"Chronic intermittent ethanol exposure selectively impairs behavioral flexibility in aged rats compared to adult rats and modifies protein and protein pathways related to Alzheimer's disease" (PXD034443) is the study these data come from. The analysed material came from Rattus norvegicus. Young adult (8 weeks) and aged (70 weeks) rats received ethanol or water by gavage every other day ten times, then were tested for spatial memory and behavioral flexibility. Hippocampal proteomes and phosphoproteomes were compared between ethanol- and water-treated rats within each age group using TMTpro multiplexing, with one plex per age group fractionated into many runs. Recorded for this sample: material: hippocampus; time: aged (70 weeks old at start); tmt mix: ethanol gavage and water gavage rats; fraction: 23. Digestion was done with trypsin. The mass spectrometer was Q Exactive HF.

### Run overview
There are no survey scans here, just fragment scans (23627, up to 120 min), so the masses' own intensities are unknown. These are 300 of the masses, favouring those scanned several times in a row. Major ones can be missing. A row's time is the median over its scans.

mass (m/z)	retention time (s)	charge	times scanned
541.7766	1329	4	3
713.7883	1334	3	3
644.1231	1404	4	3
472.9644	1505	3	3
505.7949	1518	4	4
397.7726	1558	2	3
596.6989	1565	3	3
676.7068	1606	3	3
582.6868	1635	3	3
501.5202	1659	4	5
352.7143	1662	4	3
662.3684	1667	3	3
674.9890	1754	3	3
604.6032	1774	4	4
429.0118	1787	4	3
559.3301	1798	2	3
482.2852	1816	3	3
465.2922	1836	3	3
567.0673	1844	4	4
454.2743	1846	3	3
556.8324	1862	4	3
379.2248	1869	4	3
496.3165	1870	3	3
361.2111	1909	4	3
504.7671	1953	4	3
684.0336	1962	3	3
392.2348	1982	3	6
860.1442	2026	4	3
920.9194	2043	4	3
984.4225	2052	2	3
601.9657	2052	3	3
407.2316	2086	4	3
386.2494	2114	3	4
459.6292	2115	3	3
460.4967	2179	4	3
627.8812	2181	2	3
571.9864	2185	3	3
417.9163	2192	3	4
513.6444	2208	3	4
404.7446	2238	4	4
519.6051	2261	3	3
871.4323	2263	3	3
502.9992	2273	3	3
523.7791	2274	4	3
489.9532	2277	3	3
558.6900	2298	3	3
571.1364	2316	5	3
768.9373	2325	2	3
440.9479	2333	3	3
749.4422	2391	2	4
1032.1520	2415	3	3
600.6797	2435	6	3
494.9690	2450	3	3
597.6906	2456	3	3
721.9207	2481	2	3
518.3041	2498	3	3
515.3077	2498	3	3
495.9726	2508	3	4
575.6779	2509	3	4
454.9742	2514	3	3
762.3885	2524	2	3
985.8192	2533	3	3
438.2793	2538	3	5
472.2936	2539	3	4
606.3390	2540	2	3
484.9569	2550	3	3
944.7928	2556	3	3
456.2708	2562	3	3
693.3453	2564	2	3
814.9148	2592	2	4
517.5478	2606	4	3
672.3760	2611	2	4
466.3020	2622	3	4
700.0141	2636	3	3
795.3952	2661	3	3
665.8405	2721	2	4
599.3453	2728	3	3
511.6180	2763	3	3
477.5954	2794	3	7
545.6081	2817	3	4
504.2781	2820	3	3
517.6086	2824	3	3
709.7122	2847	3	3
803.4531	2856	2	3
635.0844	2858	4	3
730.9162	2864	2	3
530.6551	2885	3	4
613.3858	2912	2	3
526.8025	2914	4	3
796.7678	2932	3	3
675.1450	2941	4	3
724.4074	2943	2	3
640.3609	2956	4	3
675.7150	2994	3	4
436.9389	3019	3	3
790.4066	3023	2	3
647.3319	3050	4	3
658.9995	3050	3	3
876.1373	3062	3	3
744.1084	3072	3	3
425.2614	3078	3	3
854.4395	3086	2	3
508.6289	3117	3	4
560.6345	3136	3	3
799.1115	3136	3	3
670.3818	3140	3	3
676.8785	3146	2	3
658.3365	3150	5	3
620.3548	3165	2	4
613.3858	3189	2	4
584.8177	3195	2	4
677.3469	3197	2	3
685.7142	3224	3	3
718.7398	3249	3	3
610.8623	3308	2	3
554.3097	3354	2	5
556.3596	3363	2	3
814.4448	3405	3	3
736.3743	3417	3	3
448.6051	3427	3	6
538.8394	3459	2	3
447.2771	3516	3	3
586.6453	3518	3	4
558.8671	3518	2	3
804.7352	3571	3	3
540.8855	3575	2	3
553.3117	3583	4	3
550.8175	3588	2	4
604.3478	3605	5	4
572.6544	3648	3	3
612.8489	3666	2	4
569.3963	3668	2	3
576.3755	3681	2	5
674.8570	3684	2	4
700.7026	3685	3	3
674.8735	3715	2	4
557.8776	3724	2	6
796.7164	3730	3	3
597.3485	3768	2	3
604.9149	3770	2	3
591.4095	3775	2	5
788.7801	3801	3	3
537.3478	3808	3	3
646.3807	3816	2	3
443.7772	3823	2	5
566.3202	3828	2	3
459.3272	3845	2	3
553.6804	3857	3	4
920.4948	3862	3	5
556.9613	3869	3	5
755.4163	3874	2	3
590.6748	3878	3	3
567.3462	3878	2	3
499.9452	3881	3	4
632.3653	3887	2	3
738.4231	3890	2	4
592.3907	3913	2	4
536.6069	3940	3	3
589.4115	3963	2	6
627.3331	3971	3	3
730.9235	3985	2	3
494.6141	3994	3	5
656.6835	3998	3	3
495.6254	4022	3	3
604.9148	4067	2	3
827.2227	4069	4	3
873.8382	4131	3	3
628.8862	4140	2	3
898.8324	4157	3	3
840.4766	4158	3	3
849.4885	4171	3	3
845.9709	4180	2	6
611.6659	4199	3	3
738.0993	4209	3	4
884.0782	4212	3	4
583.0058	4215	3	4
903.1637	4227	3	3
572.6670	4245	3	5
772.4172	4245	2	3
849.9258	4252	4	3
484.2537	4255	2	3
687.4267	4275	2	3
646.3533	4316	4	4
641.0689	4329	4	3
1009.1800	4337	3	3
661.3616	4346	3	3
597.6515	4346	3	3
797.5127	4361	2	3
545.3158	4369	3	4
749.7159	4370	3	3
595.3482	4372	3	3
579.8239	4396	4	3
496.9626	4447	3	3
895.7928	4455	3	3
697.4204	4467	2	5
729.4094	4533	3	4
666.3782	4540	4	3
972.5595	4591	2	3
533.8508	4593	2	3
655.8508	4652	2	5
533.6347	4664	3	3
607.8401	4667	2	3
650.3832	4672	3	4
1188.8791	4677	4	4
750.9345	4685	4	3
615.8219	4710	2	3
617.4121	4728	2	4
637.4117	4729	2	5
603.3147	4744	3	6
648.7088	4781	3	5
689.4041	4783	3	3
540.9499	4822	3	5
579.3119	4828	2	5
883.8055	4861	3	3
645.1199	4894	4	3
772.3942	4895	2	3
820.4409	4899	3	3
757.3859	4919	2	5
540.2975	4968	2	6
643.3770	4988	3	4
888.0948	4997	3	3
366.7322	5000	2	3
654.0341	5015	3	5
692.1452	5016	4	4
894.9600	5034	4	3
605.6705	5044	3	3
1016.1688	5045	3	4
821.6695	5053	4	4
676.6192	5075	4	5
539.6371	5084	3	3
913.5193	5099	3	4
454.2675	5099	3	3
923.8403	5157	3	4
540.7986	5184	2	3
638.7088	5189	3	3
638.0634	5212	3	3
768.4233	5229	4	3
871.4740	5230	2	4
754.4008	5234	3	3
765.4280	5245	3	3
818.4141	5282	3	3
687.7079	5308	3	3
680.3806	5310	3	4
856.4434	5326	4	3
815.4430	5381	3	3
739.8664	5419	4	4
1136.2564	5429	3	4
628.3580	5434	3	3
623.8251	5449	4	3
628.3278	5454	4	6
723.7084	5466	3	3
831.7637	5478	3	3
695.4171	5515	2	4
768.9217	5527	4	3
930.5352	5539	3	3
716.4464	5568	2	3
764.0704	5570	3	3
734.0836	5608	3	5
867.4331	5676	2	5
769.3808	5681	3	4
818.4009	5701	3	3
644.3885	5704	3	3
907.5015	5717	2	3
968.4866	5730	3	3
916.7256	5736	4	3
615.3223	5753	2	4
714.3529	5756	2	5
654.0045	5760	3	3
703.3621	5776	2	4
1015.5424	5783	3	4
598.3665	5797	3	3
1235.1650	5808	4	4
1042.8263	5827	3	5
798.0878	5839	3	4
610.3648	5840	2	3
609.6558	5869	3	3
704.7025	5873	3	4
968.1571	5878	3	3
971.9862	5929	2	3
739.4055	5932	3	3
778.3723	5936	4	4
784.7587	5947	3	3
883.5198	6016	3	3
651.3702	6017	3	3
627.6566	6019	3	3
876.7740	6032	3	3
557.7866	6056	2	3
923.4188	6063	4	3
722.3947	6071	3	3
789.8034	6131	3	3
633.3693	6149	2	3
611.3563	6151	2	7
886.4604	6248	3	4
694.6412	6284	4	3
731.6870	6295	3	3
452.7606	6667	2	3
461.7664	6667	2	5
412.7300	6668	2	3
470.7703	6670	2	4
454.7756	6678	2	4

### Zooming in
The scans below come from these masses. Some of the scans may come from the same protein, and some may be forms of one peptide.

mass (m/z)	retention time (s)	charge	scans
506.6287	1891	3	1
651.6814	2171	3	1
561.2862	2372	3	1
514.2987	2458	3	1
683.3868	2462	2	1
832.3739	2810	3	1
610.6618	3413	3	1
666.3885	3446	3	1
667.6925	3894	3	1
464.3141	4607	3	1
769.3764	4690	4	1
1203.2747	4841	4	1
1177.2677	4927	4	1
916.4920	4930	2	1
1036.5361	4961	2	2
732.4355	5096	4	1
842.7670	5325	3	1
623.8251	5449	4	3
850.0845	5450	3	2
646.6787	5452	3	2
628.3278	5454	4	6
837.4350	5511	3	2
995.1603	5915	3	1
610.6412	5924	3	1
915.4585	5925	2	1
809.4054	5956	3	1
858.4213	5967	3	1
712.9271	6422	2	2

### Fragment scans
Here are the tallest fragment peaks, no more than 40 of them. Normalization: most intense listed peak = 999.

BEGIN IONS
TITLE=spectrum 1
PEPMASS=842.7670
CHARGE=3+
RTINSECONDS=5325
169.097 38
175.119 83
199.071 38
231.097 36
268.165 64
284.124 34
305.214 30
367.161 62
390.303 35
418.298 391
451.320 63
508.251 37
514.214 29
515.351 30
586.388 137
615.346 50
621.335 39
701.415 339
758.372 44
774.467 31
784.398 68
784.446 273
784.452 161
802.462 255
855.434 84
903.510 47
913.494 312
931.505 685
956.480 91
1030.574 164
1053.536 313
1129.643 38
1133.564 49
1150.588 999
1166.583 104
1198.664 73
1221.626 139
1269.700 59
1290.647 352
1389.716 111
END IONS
Best match: no confident match

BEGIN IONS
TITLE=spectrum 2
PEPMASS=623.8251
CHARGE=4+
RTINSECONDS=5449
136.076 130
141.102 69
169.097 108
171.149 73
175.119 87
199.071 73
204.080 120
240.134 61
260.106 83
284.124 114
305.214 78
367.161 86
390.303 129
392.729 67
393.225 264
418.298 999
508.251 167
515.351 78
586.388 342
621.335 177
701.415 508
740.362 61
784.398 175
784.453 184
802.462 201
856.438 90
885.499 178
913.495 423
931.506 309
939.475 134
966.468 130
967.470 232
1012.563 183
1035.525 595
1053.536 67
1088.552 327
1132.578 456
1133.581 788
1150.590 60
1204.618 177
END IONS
Best match: unknown

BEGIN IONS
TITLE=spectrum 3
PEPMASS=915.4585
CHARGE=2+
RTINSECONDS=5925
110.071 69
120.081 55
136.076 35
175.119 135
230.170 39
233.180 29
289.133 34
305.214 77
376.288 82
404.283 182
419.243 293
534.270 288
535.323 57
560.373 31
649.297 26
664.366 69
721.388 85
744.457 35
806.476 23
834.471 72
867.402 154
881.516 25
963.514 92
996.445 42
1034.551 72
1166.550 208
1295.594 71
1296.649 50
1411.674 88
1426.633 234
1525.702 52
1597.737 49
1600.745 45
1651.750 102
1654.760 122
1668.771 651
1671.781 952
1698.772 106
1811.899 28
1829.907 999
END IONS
Best match: (+304.21)-VMEGLEAFDDLMR, 99%
Peak labels:
| m/z | ion |
|---|---|
| 120.081 | imm. F |
| 175.119 | y1 |
| 289.133 | y2-NH3 |
| 305.214 | tag ion |
| 376.288 | a1 |
| 404.283 | b1 |
| 419.243 | y3 |
| 534.270 | y4 |
| 535.323 | b2 |
| 649.297 | y5 |
| 664.366 | b3 |
| 721.388 | b4 |
| 806.476 | a5 |
| 834.471 | b5 |
| 867.402 | y7 |
| 963.514 | b6 |
| 996.445 | y8 |
| 1034.551 | b7 |
| 1166.550 | y10 |
| 1295.594 | y11 |
| 1296.649 | b9 |
| 1411.674 | b10 |
| 1426.633 | y12 |
| 1829.907 | precursor |

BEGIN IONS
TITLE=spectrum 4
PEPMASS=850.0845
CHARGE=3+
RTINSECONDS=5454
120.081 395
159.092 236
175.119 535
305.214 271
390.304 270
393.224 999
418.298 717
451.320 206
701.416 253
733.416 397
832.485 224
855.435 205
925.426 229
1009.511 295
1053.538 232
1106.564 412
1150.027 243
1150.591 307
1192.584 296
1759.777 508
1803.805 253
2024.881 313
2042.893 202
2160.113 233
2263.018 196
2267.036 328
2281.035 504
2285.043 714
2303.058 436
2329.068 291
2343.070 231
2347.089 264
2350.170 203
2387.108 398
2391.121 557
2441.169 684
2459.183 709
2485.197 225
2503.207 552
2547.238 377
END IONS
Best match: (+304.21)-LPADTEVVC(+57.02)APPTAYIDFAR with a calcium ion in place of two protons (+37.947 Da) (unlocalised), 40%
Peak labels:
| m/z | ion |
|---|---|
| 120.081 | imm. F |
| 175.119 | y1 |
| 305.214 | tag ion |
| 390.304 | a1 |
| 393.224 | y3 |
| 418.298 | b1 |
| 701.416 | b4 |
| 855.435 | y7 |
| 1053.538 | y9 |
| 1150.591 | y10 |

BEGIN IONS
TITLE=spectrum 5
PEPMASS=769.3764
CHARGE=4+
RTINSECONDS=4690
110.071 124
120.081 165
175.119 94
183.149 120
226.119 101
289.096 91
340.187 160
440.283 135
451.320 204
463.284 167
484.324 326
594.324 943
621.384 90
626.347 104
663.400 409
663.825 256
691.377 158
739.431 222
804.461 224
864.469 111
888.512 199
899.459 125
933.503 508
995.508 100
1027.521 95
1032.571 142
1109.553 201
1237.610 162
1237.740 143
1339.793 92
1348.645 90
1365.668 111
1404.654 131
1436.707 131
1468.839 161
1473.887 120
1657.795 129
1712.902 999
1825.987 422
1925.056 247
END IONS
Best match: (+304.21)-SAMPIEVMMNETAQQNMENHPVIR, 99%
Peak labels:
| m/z | ion |
|---|---|
| 110.071 | imm. H |
| 175.119 | y1 |
| 340.187 | internal-PIE |
| 463.284 | b2 |
| 484.324 | y4 |
| 594.324 | b3 |
| 621.384 | y5 |
| 691.377 | b4 |
| 804.461 | b5 |
| 864.469 | y7 |
| 933.503 | b6 |
| 995.508 | y8 |
| 1032.571 | b7 |
| 1109.553 | y9 |
| 1237.610 | y10 |
| 1348.645 | y11-NH3 |
| 1365.668 | y11 |
| 1436.707 | y12 |

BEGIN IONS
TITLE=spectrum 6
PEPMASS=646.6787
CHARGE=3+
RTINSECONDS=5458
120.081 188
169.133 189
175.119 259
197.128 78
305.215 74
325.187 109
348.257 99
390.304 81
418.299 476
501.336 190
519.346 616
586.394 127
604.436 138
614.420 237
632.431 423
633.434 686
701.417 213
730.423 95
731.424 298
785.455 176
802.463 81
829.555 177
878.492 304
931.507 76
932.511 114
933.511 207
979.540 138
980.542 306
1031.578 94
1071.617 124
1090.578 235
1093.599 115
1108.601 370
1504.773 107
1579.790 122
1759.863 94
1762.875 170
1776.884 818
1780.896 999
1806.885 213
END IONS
Best match: (+304.21)-EQAPDSVEGLLNALR, carrying a sodium ion in place of a proton (+21.982 Da) at an undetermined site, 30%
Peak labels:
| m/z | ion |
|---|---|
| 175.119 | y1 |
| 305.215 | tag ion |
| 1071.617 | y10 |
| 1504.773 | y14 |
| 1579.790 | b12 |

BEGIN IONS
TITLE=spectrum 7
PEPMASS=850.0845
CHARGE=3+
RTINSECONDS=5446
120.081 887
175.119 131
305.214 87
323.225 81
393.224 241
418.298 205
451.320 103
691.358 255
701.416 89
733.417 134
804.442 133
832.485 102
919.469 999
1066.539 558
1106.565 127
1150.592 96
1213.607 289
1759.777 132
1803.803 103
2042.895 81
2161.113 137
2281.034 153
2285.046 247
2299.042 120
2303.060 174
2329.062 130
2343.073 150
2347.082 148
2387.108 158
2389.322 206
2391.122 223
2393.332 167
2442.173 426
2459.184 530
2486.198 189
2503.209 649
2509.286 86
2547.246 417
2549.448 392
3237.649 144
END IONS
Best match: (+304.21)-LPADTEVVC(+57.02)APPTAYIDFAR + a calcium ion in place of two protons (+37.947 Da) (site open), 40%
Peak labels:
| m/z | ion |
|---|---|
| 120.081 | imm. F |
| 175.119 | y1 |
| 305.214 | tag ion |
| 393.224 | y3 |
| 418.298 | b1 |
| 701.416 | b4 |
| 1150.592 | y10 |

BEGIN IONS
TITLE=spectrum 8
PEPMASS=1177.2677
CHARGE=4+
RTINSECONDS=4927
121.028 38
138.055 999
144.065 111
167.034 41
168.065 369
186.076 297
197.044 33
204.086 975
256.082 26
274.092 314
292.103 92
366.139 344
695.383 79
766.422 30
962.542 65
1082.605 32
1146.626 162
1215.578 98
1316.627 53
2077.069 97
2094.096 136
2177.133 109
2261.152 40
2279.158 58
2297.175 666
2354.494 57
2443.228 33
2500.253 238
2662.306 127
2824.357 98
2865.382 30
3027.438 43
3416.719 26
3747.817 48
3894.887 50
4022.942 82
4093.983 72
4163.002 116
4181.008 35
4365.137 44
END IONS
Best match: no confident match

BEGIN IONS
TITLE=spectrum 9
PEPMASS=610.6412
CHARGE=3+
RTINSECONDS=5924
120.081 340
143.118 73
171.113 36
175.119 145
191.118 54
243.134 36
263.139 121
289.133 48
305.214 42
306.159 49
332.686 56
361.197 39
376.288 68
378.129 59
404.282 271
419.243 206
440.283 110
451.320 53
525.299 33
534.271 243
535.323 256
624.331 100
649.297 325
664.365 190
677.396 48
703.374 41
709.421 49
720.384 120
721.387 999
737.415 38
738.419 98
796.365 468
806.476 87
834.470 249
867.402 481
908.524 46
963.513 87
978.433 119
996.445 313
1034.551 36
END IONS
The same neutral mass as scan 3, at another charge and at about the same time. Shared peaks include that scan's b6, b7, y1, y3, y4, y5, y7 and y8.
Best match: (+304.21)-VMEGLEAFDDLMR, 99%
Peak labels:
| m/z | ion |
|---|---|
| 120.081 | imm. F |
| 143.118 | internal-GL-CO |
| 171.113 | internal-GL |
| 175.119 | y1 |
| 243.134 | internal-LE |
| 289.133 | y2-NH3 |
| 305.214 | tag ion |
| 306.159 | y2 |
| 376.288 | a1 |
| 378.129 | internal-FDD |
| 404.282 | b1 |
| 419.243 | y3 |
| 534.271 | y4 |
| 535.323 | b2 |
| 649.297 | y5 |
| 664.365 | b3 |
| 703.374 | b4-H2O |
| 721.387 | b4 |
| 796.365 | y6 |
| 806.476 | a5 |
| 834.470 | b5 |
| 867.402 | y7 |
| 963.513 | b6 |
| 978.433 | y8-H2O |
| 996.445 | y8 |
| 1034.551 | b7 |

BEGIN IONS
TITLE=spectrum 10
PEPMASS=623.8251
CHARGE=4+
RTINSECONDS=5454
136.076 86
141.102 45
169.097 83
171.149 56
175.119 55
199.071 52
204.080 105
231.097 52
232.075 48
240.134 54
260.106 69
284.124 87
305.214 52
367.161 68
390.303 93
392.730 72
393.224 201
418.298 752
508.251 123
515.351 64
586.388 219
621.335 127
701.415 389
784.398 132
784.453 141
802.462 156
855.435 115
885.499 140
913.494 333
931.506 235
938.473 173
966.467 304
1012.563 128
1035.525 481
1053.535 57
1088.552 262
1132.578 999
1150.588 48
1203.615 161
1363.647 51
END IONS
Best match: unidentified

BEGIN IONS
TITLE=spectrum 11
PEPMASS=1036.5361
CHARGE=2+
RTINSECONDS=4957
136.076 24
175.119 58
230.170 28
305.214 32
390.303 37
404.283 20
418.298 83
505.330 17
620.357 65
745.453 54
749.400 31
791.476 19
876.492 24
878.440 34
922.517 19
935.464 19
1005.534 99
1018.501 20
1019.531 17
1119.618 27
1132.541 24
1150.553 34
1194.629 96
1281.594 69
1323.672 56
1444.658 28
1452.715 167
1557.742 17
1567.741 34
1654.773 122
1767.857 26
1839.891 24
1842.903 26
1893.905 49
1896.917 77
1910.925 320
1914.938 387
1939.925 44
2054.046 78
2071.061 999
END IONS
Best match: (+304.21)-LSDEEGTNMYLQLVR, 99%
Peak labels:
| m/z | ion |
|---|---|
| 136.076 | imm. Y |
| 175.119 | y1 |
| 305.214 | tag ion |
| 390.303 | a1 |
| 418.298 | b1 |
| 505.330 | b2 |
| 620.357 | b3 |
| 749.400 | b4 |
| 791.476 | y6 |
| 878.440 | b5 |
| 922.517 | y7 |
| 935.464 | b6 |
| 1018.501 | b7-H2O |
| 1019.531 | y8-NH3 |
| 1132.541 | b8-H2O |
| 1150.553 | b8 |
| 1194.629 | y10 |
| 1281.594 | b9 |
| 1323.672 | y11 |
| 1444.658 | b10 |
| 1452.715 | y12 |
| 1557.742 | b11 |
| 1567.741 | y13 |
| 1654.773 | y14 |

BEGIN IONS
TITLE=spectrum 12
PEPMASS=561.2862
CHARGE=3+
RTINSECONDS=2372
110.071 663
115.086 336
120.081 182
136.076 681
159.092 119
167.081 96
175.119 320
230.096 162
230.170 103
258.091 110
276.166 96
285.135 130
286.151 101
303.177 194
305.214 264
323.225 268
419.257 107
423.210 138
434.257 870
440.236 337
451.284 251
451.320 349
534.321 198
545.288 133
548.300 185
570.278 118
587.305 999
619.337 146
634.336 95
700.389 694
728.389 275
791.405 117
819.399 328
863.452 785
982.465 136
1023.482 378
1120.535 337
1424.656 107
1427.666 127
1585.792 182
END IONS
Best match: (+304.21)-EQPC(+57.02)YIFHQR, 99%
Peak labels:
| m/z | ion |
|---|---|
| 110.071 | imm. H |
| 120.081 | imm. F |
| 136.076 | imm. Y |
| 175.119 | y1 |
| 230.096 | internal-PC(+57.02)-CO |
| 258.091 | internal-PC(+57.02) |
| 285.135 | internal-FH |
| 286.151 | y2-NH3 |
| 303.177 | y2 |
| 305.214 | tag ion |
| 423.210 | y3-NH3 |
| 434.257 | b1 |
| 440.236 | y3 |
| 534.321 | a2 |
| 545.288 | b2-NH3 |
| 570.278 | y4-NH3 |
| 587.305 | y4 |
| 700.389 | y5 |
| 791.405 | a4 |
| 819.399 | b4 |
| 863.452 | y6 |
| 982.465 | b5 |
| 1023.482 | y7 |
| 1120.535 | y8 |

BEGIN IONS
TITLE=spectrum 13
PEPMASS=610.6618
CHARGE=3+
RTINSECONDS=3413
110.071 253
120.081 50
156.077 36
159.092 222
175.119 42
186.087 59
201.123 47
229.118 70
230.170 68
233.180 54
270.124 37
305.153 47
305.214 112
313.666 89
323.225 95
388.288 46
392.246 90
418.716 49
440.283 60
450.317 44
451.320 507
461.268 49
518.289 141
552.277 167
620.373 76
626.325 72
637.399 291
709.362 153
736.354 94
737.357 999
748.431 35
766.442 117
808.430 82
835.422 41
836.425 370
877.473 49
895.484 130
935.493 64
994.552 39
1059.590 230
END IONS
Best match: (+304.21)-SC(+57.02)GQVVEEWK(+304.21), 99%
Peak labels:
| m/z | ion |
|---|---|
| 159.092 | imm. W |
| 186.087 | internal-GQ |
| 201.123 | internal-VE-CO |
| 229.118 | internal-VE |
| 305.214 | tag ion |
| 392.246 | b1 |
| 451.320 | y1 |
| 552.277 | b2 |
| 620.373 | y2-NH3 |
| 637.399 | y2 |
| 709.362 | a4 |
| 737.357 | b4 |
| 748.431 | y3-H2O |
| 766.442 | y3 |
| 808.430 | a5 |
| 836.425 | b5 |
| 877.473 | y4-H2O |
| 895.484 | y4 |
| 935.493 | b6 |
| 994.552 | y5 |

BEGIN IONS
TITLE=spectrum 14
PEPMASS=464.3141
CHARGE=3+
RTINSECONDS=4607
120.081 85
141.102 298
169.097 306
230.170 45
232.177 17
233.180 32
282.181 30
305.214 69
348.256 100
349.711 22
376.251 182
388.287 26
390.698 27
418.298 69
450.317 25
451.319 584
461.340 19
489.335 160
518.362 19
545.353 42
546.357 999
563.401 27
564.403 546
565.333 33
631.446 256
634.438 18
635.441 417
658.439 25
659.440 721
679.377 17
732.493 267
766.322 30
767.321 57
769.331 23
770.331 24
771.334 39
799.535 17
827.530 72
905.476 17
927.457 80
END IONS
Best match: (+304.21)-ALLGPALK(+304.21), 80% or (+304.21)-ALGLPALK(+304.21), 15%
The order of two neighbouring residues is in doubt.
Peak labels (top candidate):
| m/z | ion |
|---|---|
| 141.102 | internal-PA-CO |
| 169.097 | internal-PA |
| 282.181 | internal-PAL |
| 305.214 | tag ion |
| 348.256 | a1 |
| 376.251 | b1 |
| 451.319 | y1 |
| 461.340 | a2 |
| 489.335 | b2 |
| 564.403 | y2 |
| 631.446 | a4 |
| 635.441 | y3 |
| 659.440 | b4 |
| 732.493 | y4 |
| 799.535 | a6 |
| 827.530 | b6 |

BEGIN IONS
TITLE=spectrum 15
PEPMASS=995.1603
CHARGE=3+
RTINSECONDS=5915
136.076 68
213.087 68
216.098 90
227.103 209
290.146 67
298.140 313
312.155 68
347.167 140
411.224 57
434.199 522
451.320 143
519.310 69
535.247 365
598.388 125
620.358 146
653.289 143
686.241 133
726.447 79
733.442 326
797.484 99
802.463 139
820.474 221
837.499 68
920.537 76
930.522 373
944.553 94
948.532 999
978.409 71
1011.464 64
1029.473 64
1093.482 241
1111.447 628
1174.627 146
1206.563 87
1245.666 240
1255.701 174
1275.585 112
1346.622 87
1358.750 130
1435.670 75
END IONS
Best match: (+304.21)-VDTLSQPEALSQISVPAAWC(+47.98)TSGRD, 90%
Peak labels:
| m/z | ion |
|---|---|
| 216.098 | internal-SQ |
| 227.103 | internal-PE |
| 290.146 | y2 |
| 298.140 | internal-PEA |
| 347.167 | y3 |
| 411.224 | internal-PEAL |
| 434.199 | y4 |
| 519.310 | b2 |
| 535.247 | y5 |
| 620.358 | b3 |
| 686.241 | y6 |
| 733.442 | b4 |
| 802.463 | b5-H2O |
| 820.474 | b5 |
| 920.537 | a6 |
| 930.522 | b6-H2O |
| 948.532 | b6 |
| 1111.447 | y10 |
| 1174.627 | b8 |
| 1245.666 | b9 |
| 1358.750 | b10 |

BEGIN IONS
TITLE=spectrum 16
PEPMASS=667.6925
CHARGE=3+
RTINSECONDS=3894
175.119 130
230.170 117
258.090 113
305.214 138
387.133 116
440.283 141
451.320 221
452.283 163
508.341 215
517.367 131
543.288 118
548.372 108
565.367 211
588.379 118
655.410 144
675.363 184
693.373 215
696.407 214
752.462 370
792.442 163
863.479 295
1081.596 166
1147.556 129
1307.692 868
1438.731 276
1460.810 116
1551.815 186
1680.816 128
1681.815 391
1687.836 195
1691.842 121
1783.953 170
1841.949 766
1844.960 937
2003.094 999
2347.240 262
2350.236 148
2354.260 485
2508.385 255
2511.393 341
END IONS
Best match: (+304.21)-DSVSVAPC(+57.02)EPFGK(+304.21), 99%
Peak labels:
| m/z | ion |
|---|---|
| 305.214 | tag ion |
| 451.320 | y1 |
| 508.341 | y2 |
| 655.410 | y3 |
| 675.363 | b4-H2O |
| 693.373 | b4 |
| 752.462 | y4 |
| 792.442 | b5 |
| 863.479 | b6 |

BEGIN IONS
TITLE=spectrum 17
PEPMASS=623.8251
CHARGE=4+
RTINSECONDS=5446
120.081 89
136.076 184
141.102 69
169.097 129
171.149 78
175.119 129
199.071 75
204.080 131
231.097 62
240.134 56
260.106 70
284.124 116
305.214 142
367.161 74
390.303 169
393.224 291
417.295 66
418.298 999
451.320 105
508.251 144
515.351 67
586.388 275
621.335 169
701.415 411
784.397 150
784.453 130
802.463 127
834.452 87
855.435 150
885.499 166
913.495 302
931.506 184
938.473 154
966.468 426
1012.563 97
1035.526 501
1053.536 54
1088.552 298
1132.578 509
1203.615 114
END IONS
Best match: unidentified

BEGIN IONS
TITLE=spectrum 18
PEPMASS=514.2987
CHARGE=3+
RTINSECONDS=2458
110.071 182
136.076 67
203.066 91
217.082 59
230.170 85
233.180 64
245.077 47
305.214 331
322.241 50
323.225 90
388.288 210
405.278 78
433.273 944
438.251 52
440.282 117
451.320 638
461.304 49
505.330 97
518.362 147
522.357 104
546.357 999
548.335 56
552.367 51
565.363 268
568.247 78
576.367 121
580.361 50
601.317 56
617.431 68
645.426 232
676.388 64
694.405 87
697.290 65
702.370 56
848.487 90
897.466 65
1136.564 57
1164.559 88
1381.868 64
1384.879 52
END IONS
Best match: (+304.21)-QLVSDENK(+304.21), 99%
Peak labels:
| m/z | ion |
|---|---|
| 203.066 | internal-SD |
| 217.082 | internal-DE-CO |
| 245.077 | internal-DE |
| 305.214 | tag ion |
| 405.278 | a1 |
| 433.273 | b1 |
| 451.320 | y1 |
| 518.362 | a2 |
| 546.357 | b2 |
| 548.335 | y2-NH3 |
| 565.363 | y2 |
| 617.431 | a3 |
| 645.426 | b3 |
| 694.405 | y3 |

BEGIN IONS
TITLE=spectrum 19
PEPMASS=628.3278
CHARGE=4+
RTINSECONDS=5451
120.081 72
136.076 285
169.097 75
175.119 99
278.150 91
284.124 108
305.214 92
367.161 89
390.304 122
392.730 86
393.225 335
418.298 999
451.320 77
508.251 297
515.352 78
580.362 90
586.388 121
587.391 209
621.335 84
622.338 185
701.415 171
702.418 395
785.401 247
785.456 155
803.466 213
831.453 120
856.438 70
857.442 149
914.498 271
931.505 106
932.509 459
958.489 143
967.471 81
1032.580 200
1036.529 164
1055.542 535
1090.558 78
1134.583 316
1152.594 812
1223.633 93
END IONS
Best match: (+304.21)-LPADTEVVC(+57.02)APPTAYIDFAR, 90%
Peak labels:
| m/z | ion |
|---|---|
| 120.081 | imm. F |
| 136.076 | imm. Y |
| 175.119 | y1 |
| 284.124 | internal-PAD |
| 305.214 | tag ion |
| 390.304 | a1 |
| 393.225 | y3 |
| 418.298 | b1 |
| 508.251 | y4 |
| 515.352 | b2 |
| 586.388 | b3 |
| 621.335 | y5 |
| 701.415 | b4 |
| 931.505 | b6 |

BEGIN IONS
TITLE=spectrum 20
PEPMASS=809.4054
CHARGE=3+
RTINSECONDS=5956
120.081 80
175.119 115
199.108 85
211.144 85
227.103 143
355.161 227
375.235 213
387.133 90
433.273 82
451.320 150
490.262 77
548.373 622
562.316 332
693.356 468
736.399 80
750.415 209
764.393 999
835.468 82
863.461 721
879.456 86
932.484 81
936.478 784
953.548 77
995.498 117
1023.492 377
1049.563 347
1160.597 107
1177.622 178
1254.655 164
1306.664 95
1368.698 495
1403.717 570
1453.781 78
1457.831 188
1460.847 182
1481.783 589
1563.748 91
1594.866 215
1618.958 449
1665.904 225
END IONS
Best match: (+304.21)-QEMAVC(+57.02)PEQLGEFLDSLR, 99%
Peak labels:
| m/z | ion |
|---|---|
| 120.081 | imm. F |
| 175.119 | y1 |
| 199.108 | internal-PE-CO |
| 227.103 | internal-PE |
| 355.161 | internal-PEQ |
| 375.235 | y3 |
| 387.133 | internal-C(+57.02)PE |
| 433.273 | b1 |
| 490.262 | y4 |
| 562.316 | b2 |
| 693.356 | b3 |
| 736.399 | a4 |
| 750.415 | y6 |
| 764.393 | b4 |
| 835.468 | a5 |
| 863.461 | b5 |
| 879.456 | y7 |
| 936.478 | y8 |
| 995.498 | a6 |
| 1023.492 | b6 |
| 1049.563 | y9 |
| 1160.597 | y10-NH3 |
| 1177.622 | y10 |
| 1306.664 | y11 |
| 1403.717 | y12 |
| 1563.748 | y13 |

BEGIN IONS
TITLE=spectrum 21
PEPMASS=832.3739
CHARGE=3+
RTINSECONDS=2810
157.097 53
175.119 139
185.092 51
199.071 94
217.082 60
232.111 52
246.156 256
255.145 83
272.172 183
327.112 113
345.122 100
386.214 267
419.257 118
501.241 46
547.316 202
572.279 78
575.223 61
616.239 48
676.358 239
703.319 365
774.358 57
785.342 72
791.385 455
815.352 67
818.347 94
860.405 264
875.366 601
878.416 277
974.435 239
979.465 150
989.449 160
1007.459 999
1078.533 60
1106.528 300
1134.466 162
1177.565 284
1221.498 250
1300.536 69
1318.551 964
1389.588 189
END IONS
Best match: (+304.21)-NQEDSEVAPSC(+57.02)VGDMADNPR, 99%
Peak labels:
| m/z | ion |
|---|---|
| 157.097 | internal-VG |
| 175.119 | y1 |
| 185.092 | internal-PS |
| 199.071 | internal-SE-H2O |
| 217.082 | internal-SE |
| 255.145 | y2-NH3 |
| 272.172 | y2 |
| 327.112 | internal-PSC(+57.02)-H2O |
| 345.122 | internal-PSC(+57.02) |
| 386.214 | y3 |
| 419.257 | b1 |
| 501.241 | y4 |
| 547.316 | b2 |
| 572.279 | y5 |
| 616.239 | internal-PSC(+57.02)VGD |
| 676.358 | b3 |
| 703.319 | y6 |
| 774.358 | b4-NH3 |
| 791.385 | b4 |
| 818.347 | y7 |
| 860.405 | b5-H2O |
| 875.366 | y8 |
| 878.416 | b5 |
| 974.435 | y9 |
| 979.465 | a6 |
| 989.449 | b6-H2O |
| 1007.459 | b6 |
| 1078.533 | a7 |
| 1106.528 | b7 |
| 1134.466 | y10 |
| 1177.565 | b8 |
| 1221.498 | y11 |
| 1300.536 | y12-H2O |
| 1318.551 | y12 |
| 1389.588 | y13 |

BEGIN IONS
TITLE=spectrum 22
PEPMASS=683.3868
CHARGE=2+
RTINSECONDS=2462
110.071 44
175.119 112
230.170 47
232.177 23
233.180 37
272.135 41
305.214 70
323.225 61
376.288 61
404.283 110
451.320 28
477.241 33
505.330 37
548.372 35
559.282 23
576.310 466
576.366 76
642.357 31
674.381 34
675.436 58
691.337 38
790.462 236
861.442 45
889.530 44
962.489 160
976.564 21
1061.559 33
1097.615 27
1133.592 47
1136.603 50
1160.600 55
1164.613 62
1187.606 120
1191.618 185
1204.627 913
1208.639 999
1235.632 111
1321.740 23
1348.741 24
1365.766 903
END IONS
Best match: (+304.21)-VTAVDVSTNR, 99%
Peak labels:
| m/z | ion |
|---|---|
| 175.119 | y1 |
| 272.135 | y2-NH3 |
| 305.214 | tag ion |
| 376.288 | a1 |
| 404.283 | b1 |
| 477.241 | y4 |
| 505.330 | b2 |
| 548.372 | a3 |
| 559.282 | y5-NH3 |
| 576.310 | y5 |
| 576.366 | b3 |
| 674.381 | precursor-H2O 2+ |
| 675.436 | b4 |
| 691.337 | y6 |
| 790.462 | b5 |
| 861.442 | y8 |
| 889.530 | b6 |
| 962.489 | y9 |
| 976.564 | b7 |
| 1365.766 | precursor |

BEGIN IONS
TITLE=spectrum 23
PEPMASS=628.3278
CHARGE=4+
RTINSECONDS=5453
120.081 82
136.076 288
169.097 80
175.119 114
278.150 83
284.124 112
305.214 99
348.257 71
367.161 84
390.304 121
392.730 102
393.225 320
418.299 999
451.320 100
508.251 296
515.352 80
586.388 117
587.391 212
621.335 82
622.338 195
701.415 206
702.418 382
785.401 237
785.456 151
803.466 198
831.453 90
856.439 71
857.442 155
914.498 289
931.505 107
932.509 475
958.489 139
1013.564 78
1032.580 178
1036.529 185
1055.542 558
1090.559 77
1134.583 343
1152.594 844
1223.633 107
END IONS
The same precursor as scan 19 and at about the same time. The peaks in common include that scan's b2, b3, b4, b6, y1, y3, y4 and y5.
Best match: (+304.21)-LPADTEVVC(+57.02)APPTAYIDFAR, 90%
Peak labels:
| m/z | ion |
|---|---|
| 120.081 | imm. F |
| 136.076 | imm. Y |
| 175.119 | y1 |
| 284.124 | internal-PAD |
| 305.214 | tag ion |
| 390.304 | a1 |
| 393.225 | y3 |
| 418.299 | b1 |
| 508.251 | y4 |
| 515.352 | b2 |
| 586.388 | b3 |
| 621.335 | y5 |
| 701.415 | b4 |
| 931.505 | b6 |

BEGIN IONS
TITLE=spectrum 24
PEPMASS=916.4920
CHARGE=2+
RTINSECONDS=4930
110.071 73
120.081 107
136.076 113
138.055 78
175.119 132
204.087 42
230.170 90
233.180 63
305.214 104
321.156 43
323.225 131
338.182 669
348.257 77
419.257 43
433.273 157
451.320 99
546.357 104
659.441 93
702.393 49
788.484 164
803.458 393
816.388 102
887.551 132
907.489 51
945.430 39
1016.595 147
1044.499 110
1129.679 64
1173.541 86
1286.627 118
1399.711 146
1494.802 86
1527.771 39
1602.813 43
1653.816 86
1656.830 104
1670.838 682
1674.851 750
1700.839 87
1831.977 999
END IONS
Best match: (+304.21)-QLLEVELYSDYR, 99%
Peak labels:
| m/z | ion |
|---|---|
| 136.076 | imm. Y |
| 175.119 | y1 |
| 305.214 | tag ion |
| 321.156 | y2-NH3 |
| 338.182 | y2 |
| 433.273 | b1 |
| 546.357 | b2 |
| 659.441 | b3 |
| 788.484 | b4 |
| 816.388 | y6 |
| 887.551 | b5 |
| 907.489 | precursor-H2O 2+ |
| 945.430 | y7 |
| 1016.595 | b6 |
| 1044.499 | y8 |
| 1129.679 | b7 |
| 1173.541 | y9 |
| 1286.627 | y10 |
| 1399.711 | y11 |
| 1494.802 | b10 |
| 1831.977 | precursor |

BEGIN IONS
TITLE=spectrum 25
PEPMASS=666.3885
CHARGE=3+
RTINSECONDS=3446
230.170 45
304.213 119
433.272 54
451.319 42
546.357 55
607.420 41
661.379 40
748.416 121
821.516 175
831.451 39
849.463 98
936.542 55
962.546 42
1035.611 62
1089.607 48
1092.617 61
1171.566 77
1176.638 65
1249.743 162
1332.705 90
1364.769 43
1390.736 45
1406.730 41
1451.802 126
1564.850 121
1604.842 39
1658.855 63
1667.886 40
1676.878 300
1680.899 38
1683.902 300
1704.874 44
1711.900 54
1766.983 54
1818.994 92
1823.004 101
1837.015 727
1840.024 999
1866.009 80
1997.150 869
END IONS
Best match: (+304.21)-GAISDTIVDVDRK(+304.21), 99%
Peak labels:
| m/z | ion |
|---|---|
| 304.213 | y2 2+ |
| 433.272 | b2 |
| 451.319 | y1 |
| 546.357 | b3 |
| 607.420 | y2 |
| 748.416 | b5 |
| 821.516 | y4 |
| 831.451 | b6-H2O |
| 849.463 | b6 |
| 936.542 | y5 |
| 962.546 | b7 |
| 1035.611 | y6 |
| 1176.638 | b9 |
| 1249.743 | y8 |
| 1364.769 | y9 |
| 1390.736 | b11 |
| 1451.802 | y10 |
| 1997.150 | precursor |

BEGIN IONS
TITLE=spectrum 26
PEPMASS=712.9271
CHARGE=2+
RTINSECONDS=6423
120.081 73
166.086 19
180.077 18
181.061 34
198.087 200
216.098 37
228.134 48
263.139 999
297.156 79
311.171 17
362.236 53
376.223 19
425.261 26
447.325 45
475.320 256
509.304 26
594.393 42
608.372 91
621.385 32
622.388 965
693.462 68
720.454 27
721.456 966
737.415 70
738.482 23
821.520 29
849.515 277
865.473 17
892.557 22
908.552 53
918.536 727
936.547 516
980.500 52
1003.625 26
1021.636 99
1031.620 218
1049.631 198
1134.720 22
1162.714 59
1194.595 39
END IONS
Best match: (+304.21)-GIFVQSLIPF, 99%
Peak labels:
| m/z | ion |
|---|---|
| 120.081 | imm. F |
| 166.086 | y1 |
| 198.087 | internal-QS-H2O |
| 216.098 | internal-QS |
| 228.134 | internal-VQ |
| 263.139 | y2 |
| 362.236 | b1 |
| 376.223 | y3 |
| 447.325 | a2 |
| 475.320 | b2 |
| 594.393 | a3 |
| 622.388 | b3 |
| 693.462 | a4 |
| 721.456 | b4 |
| 821.520 | a5 |
| 849.515 | b5 |
| 908.552 | a6 |
| 918.536 | b6-H2O |
| 936.547 | b6 |
| 1021.636 | a7 |
| 1031.620 | b7-H2O |
| 1049.631 | b7 |
| 1134.720 | a8 |
| 1162.714 | b8 |

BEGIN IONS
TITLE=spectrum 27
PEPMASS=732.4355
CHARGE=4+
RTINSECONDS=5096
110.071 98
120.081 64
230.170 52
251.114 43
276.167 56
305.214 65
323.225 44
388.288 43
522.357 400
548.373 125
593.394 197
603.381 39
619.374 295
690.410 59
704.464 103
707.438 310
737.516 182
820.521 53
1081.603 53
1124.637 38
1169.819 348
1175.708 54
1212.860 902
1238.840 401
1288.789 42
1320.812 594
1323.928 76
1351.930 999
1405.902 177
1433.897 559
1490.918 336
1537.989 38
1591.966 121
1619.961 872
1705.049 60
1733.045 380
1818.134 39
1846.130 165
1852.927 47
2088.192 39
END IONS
Best match: (+304.21)-K(+304.21)K(+304.21)C(+47.98)LGELIC(+57.02)TLNAAK(+304.21), 90%
Peak labels:
| m/z | ion |
|---|---|
| 305.214 | tag ion |
| 522.357 | y2 |
| 593.394 | y3 |
| 690.410 | y4-NH3 |
| 707.438 | y4 |
| 737.516 | b1 |
| 820.521 | y5 |
| 1081.603 | y7 |
| 1169.819 | b2 |
| 1320.812 | b3 |
| 1405.902 | a4 |
| 1433.897 | b4 |
| 1490.918 | b5 |
| 1591.966 | a6 |
| 1619.961 | b6 |
| 1705.049 | a7 |
| 1733.045 | b7 |
| 1818.134 | a8 |
| 1846.130 | b8 |

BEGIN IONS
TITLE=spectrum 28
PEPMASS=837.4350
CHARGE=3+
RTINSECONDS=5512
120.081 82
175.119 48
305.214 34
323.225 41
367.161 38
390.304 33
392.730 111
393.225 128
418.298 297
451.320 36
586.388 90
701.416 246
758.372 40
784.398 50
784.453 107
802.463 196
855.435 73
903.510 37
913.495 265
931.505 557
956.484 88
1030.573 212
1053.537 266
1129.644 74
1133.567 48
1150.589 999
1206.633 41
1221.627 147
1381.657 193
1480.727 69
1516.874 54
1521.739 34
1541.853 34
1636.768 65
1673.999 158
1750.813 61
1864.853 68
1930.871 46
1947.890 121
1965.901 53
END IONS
The same neutral mass as scan 19, at another charge. Recurring here: scan 19's b1, b3, b4, b6, y1 and y3.
Best match: (+304.21)-LPADTEVVC(+57.02)APPTAYIDFAR, 99%
Peak labels:
| m/z | ion |
|---|---|
| 120.081 | imm. F |
| 175.119 | y1 |
| 305.214 | tag ion |
| 390.304 | a1 |
| 393.225 | y3 |
| 418.298 | b1 |
| 586.388 | b3 |
| 701.416 | b4 |
| 784.398 | y6 |
| 784.453 | b5-H2O |
| 802.463 | b5 |
| 855.435 | y7 |
| 903.510 | a6 |
| 913.495 | b6-H2O |
| 931.505 | b6 |
| 956.484 | y8 |
| 1030.573 | b7 |
| 1053.537 | y9 |
| 1129.644 | b8 |
| 1133.567 | y10-NH3 |
| 1150.589 | y10 |
| 1221.627 | y11 |
| 1381.657 | y12 |
| 1480.727 | y13 |

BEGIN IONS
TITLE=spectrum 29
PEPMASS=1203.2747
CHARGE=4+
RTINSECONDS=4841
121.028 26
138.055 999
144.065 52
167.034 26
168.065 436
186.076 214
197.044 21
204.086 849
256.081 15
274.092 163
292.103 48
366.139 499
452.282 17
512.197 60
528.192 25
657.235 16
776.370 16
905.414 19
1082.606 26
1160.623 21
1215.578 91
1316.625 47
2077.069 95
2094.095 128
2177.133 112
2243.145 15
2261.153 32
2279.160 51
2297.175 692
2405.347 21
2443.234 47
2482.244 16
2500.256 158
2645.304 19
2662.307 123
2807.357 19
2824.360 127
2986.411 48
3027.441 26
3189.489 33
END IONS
Best match: (+304.21)-FLN(+2715.96)VTPNVEVNVEC(+57.02)R, 90%
Peak labels:
| m/z | ion |
|---|---|
| 138.055 | HexNAc fragment |
| 144.065 | HexNAc fragment |
| 168.065 | HexNAc-2H2O |
| 186.076 | HexNAc-H2O |
| 204.086 | HexNAc |
| 274.092 | NeuAc-H2O |
| 292.103 | NeuAc |
| 366.139 | HexHexNAc |
| 452.282 | b1 |
| 512.197 | HexHexNAcFuc |
| 528.192 | Hex2HexNAc |
| 657.235 | HexHexNAcNeuAc |
| 776.370 | y6 |
| 905.414 | y7 |
| 1215.578 | y10 |
| 1316.625 | y11 |
| 2094.095 | Y0 |
| 2297.175 | Y1 |
| 2443.234 | Y1+Fuc |
| 2500.256 | Y2 |
| 2662.307 | Y3 |
| 2824.360 | Y4 |
| 2986.411 | Y5 |

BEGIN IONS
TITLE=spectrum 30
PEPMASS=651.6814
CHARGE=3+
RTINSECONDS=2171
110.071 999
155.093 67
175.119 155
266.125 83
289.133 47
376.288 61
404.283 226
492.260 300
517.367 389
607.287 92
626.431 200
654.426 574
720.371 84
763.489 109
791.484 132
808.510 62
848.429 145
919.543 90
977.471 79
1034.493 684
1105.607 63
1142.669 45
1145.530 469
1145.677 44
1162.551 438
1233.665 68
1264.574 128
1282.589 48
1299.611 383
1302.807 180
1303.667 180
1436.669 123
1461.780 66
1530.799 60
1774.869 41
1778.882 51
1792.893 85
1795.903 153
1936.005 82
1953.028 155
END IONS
Best match: (+304.21)-VLHHQGEQLDSVMR, 99%
Peak labels:
| m/z | ion |
|---|---|
| 110.071 | imm. H |
| 175.119 | y1 |
| 266.125 | internal-HQ |
| 289.133 | y2-NH3 |
| 376.288 | a1 |
| 404.283 | b1 |
| 492.260 | y4 |
| 517.367 | b2 |
| 607.287 | y5 |
| 626.431 | a3 |
| 654.426 | b3 |
| 720.371 | y6 |
| 763.489 | a4 |
| 791.484 | b4 |
| 848.429 | y7 |
| 919.543 | b5 |
| 977.471 | y8 |
| 1034.493 | y9 |
| 1105.607 | b7 |
| 1145.530 | y10-NH3 |
| 1162.551 | y10 |
| 1233.665 | b8 |
| 1282.589 | y11-NH3 |
| 1299.611 | y11 |
| 1436.669 | y12 |
| 1461.780 | b10 |
| 1530.799 | b11-H2O |
| 1953.028 | precursor |

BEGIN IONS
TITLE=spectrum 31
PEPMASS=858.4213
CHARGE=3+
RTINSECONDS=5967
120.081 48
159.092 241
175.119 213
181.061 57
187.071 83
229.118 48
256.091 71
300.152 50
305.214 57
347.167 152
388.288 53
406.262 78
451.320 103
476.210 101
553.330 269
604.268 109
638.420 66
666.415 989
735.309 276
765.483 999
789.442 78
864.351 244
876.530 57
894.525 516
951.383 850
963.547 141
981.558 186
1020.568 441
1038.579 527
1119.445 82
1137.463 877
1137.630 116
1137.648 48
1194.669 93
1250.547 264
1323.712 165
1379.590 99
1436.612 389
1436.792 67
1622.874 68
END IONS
Best match: (+304.21)-TFLVESGVGELWSEMQEGDR, 99%
Peak labels:
| m/z | ion |
|---|---|
| 120.081 | imm. F |
| 159.092 | imm. W |
| 175.119 | y1 |
| 187.071 | internal-GE |
| 229.118 | internal-VE |
| 305.214 | tag ion |
| 347.167 | y3 |
| 406.262 | b1 |
| 476.210 | y4 |
| 553.330 | b2 |
| 604.268 | y5 |
| 638.420 | a3 |
| 666.415 | b3 |
| 735.309 | y6 |
| 765.483 | b4 |
| 864.351 | y7 |
| 894.525 | b5 |
| 951.383 | y8 |
| 963.547 | b6-H2O |
| 981.558 | b6 |
| 1020.568 | b7-H2O |
| 1038.579 | b7 |
| 1119.445 | y9-H2O |
| 1137.463 | y9 |
| 1137.648 | b8 |
| 1194.669 | b9 |
| 1250.547 | y10 |
| 1323.712 | b10 |
| 1379.590 | y11 |
| 1436.612 | y12 |
| 1436.792 | b11 |
| 1622.874 | b12 |

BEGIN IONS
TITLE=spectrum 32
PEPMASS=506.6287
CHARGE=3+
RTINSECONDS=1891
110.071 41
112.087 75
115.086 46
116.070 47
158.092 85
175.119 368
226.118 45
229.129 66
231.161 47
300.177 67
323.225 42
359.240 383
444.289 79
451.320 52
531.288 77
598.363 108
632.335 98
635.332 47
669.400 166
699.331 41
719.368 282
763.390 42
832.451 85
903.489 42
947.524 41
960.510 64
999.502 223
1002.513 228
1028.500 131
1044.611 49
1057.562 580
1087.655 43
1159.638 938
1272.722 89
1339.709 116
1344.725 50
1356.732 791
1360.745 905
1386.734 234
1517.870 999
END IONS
Best match: (+304.21)-RPGAISTGDIAR, 99%
Peak labels:
| m/z | ion |
|---|---|
| 112.087 | imm. R-NH3 |
| 158.092 | y1-NH3 |
| 175.119 | y1 |
| 226.118 | internal-PGA |
| 229.129 | y2-NH3 |
| 231.161 | b1 2+ |
| 359.240 | y3 |
| 531.288 | y5 |
| 598.363 | b3-NH3 |
| 632.335 | y6 |
| 669.400 | b4-NH3 |
| 719.368 | y7 |
| 832.451 | y8 |
| 903.489 | y9 |
| 960.510 | y10 |
| 1044.611 | b8 |
| 1057.562 | y11 |
| 1159.638 | b9 |
| 1272.722 | b10 |
| 1517.870 | precursor |

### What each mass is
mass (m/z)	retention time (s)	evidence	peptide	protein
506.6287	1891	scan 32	(+304.21)-RPGAISTGDIAR	Mrpl3
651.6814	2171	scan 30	(+304.21)-VLHHQGEQLDSVMR	Snap47
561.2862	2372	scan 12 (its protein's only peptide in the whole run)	(+304.21)-EQPC(+57.02)YIFHQR	Mrpl37 (rests on one peptide)
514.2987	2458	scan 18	(+304.21)-QLVSDENK(+304.21)	Mrpl3
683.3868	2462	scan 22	(+304.21)-VTAVDVSTNR	Hspa12b
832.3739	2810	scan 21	(+304.21)-NQEDSEVAPSC(+57.02)VGDMADNPR	Sept9
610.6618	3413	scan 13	(+304.21)-SC(+57.02)GQVVEEWK(+304.21)	Atp1b2
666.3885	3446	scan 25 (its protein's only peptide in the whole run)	(+304.21)-GAISDTIVDVDRK(+304.21)	Dhrs7b (rests on one peptide)
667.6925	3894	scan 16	(+304.21)-DSVSVAPC(+57.02)EPFGK(+304.21)	Snap47
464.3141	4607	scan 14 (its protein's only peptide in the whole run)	(+304.21)-ALLGPALK(+304.21) (uncertain)	Rfc2, if the peptide is right (rests on one peptide)
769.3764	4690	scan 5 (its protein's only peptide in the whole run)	(+304.21)-SAMPIEVMMNETAQQNMENHPVIR	Cstf1 (rests on one peptide)
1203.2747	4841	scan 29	(+304.21)-FLN(+2715.96)VTPNVEVNVEC(+57.02)R	Atp1b2
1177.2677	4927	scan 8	unassigned	-
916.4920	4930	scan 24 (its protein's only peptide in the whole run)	(+304.21)-QLLEVELYSDYR	Bscl2 (rests on one peptide)
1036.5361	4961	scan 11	(+304.21)-LSDEEGTNMYLQLVR	Necab2
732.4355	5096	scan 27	(+304.21)-K(+304.21)K(+304.21)C(+47.98)LGELIC(+57.02)TLNAAK(+304.21)	Tpi1
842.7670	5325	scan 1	unassigned	-
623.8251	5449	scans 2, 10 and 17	unassigned	-
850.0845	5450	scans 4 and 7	(+304.21)-LPADTEVVC(+57.02)APPTAYIDFAR plus a calcium ion in place of two protons (+37.947 Da), site not determined (only a guess)	Tpi1, if the peptide is right
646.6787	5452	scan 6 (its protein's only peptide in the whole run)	(+304.21)-EQAPDSVEGLLNALR and a sodium ion in place of a proton (+21.982 Da), position not fixed by the fragments (only a guess)	Cyria, if the peptide is right (rests on one peptide)
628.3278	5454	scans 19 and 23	(+304.21)-LPADTEVVC(+57.02)APPTAYIDFAR	Tpi1
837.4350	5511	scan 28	(+304.21)-LPADTEVVC(+57.02)APPTAYIDFAR	Tpi1
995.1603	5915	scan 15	(+304.21)-VDTLSQPEALSQISVPAAWC(+47.98)TSGRD	Necab2
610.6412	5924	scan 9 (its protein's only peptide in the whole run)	(+304.21)-VMEGLEAFDDLMR	Ptges2 (rests on one peptide)
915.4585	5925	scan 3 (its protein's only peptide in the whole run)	(+304.21)-VMEGLEAFDDLMR	Ptges2 (rests on one peptide)
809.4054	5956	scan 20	(+304.21)-QEMAVC(+57.02)PEQLGEFLDSLR	Necab2
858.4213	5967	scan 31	(+304.21)-TFLVESGVGELWSEMQEGDR	a variant or close relative of Hspa12b
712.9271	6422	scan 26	(+304.21)-GIFVQSLIPF	Hsdl1

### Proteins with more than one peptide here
- Scans 11, 15 and 20: 3 peptides of N-terminal EF-hand calcium-binding protein 2 (Necab2, F1LQY6). These scans cover residues 278-310 and 365-389 of its 389 residues.
- Scans 13 and 29: 2 peptides of Sodium/potassium-transporting ATPase subunit beta-2 (Atp1b2, P13638). These scans cover residues 9-18 and 248-262 of its 290 residues.
- Scans 16 and 30: 2 peptides of Synaptosomal-associated protein 47 (Snap47, Q6P6S0). These scans cover residues 139-152 and 194-206 of its 419 residues.
- Scans 18 and 32: 2 peptides of Large ribosomal subunit protein uL3m (Mrpl3, P18665). These scans cover residues 63-70 and 239-250 of its 347 residues.
- Scans 19, 23, 27 and 28: 2 peptides of Triosephosphate isomerase (Tpi1, P48500). These scans cover residues 19-53 of its 249 residues. Scans 4 and 7 may belong here too.
- Scans 22 and 31: 2 peptides of Heat shock protein family A (Hsp70) member 12B (Hspa12b, A0A8I5Y935) or of its close relatives.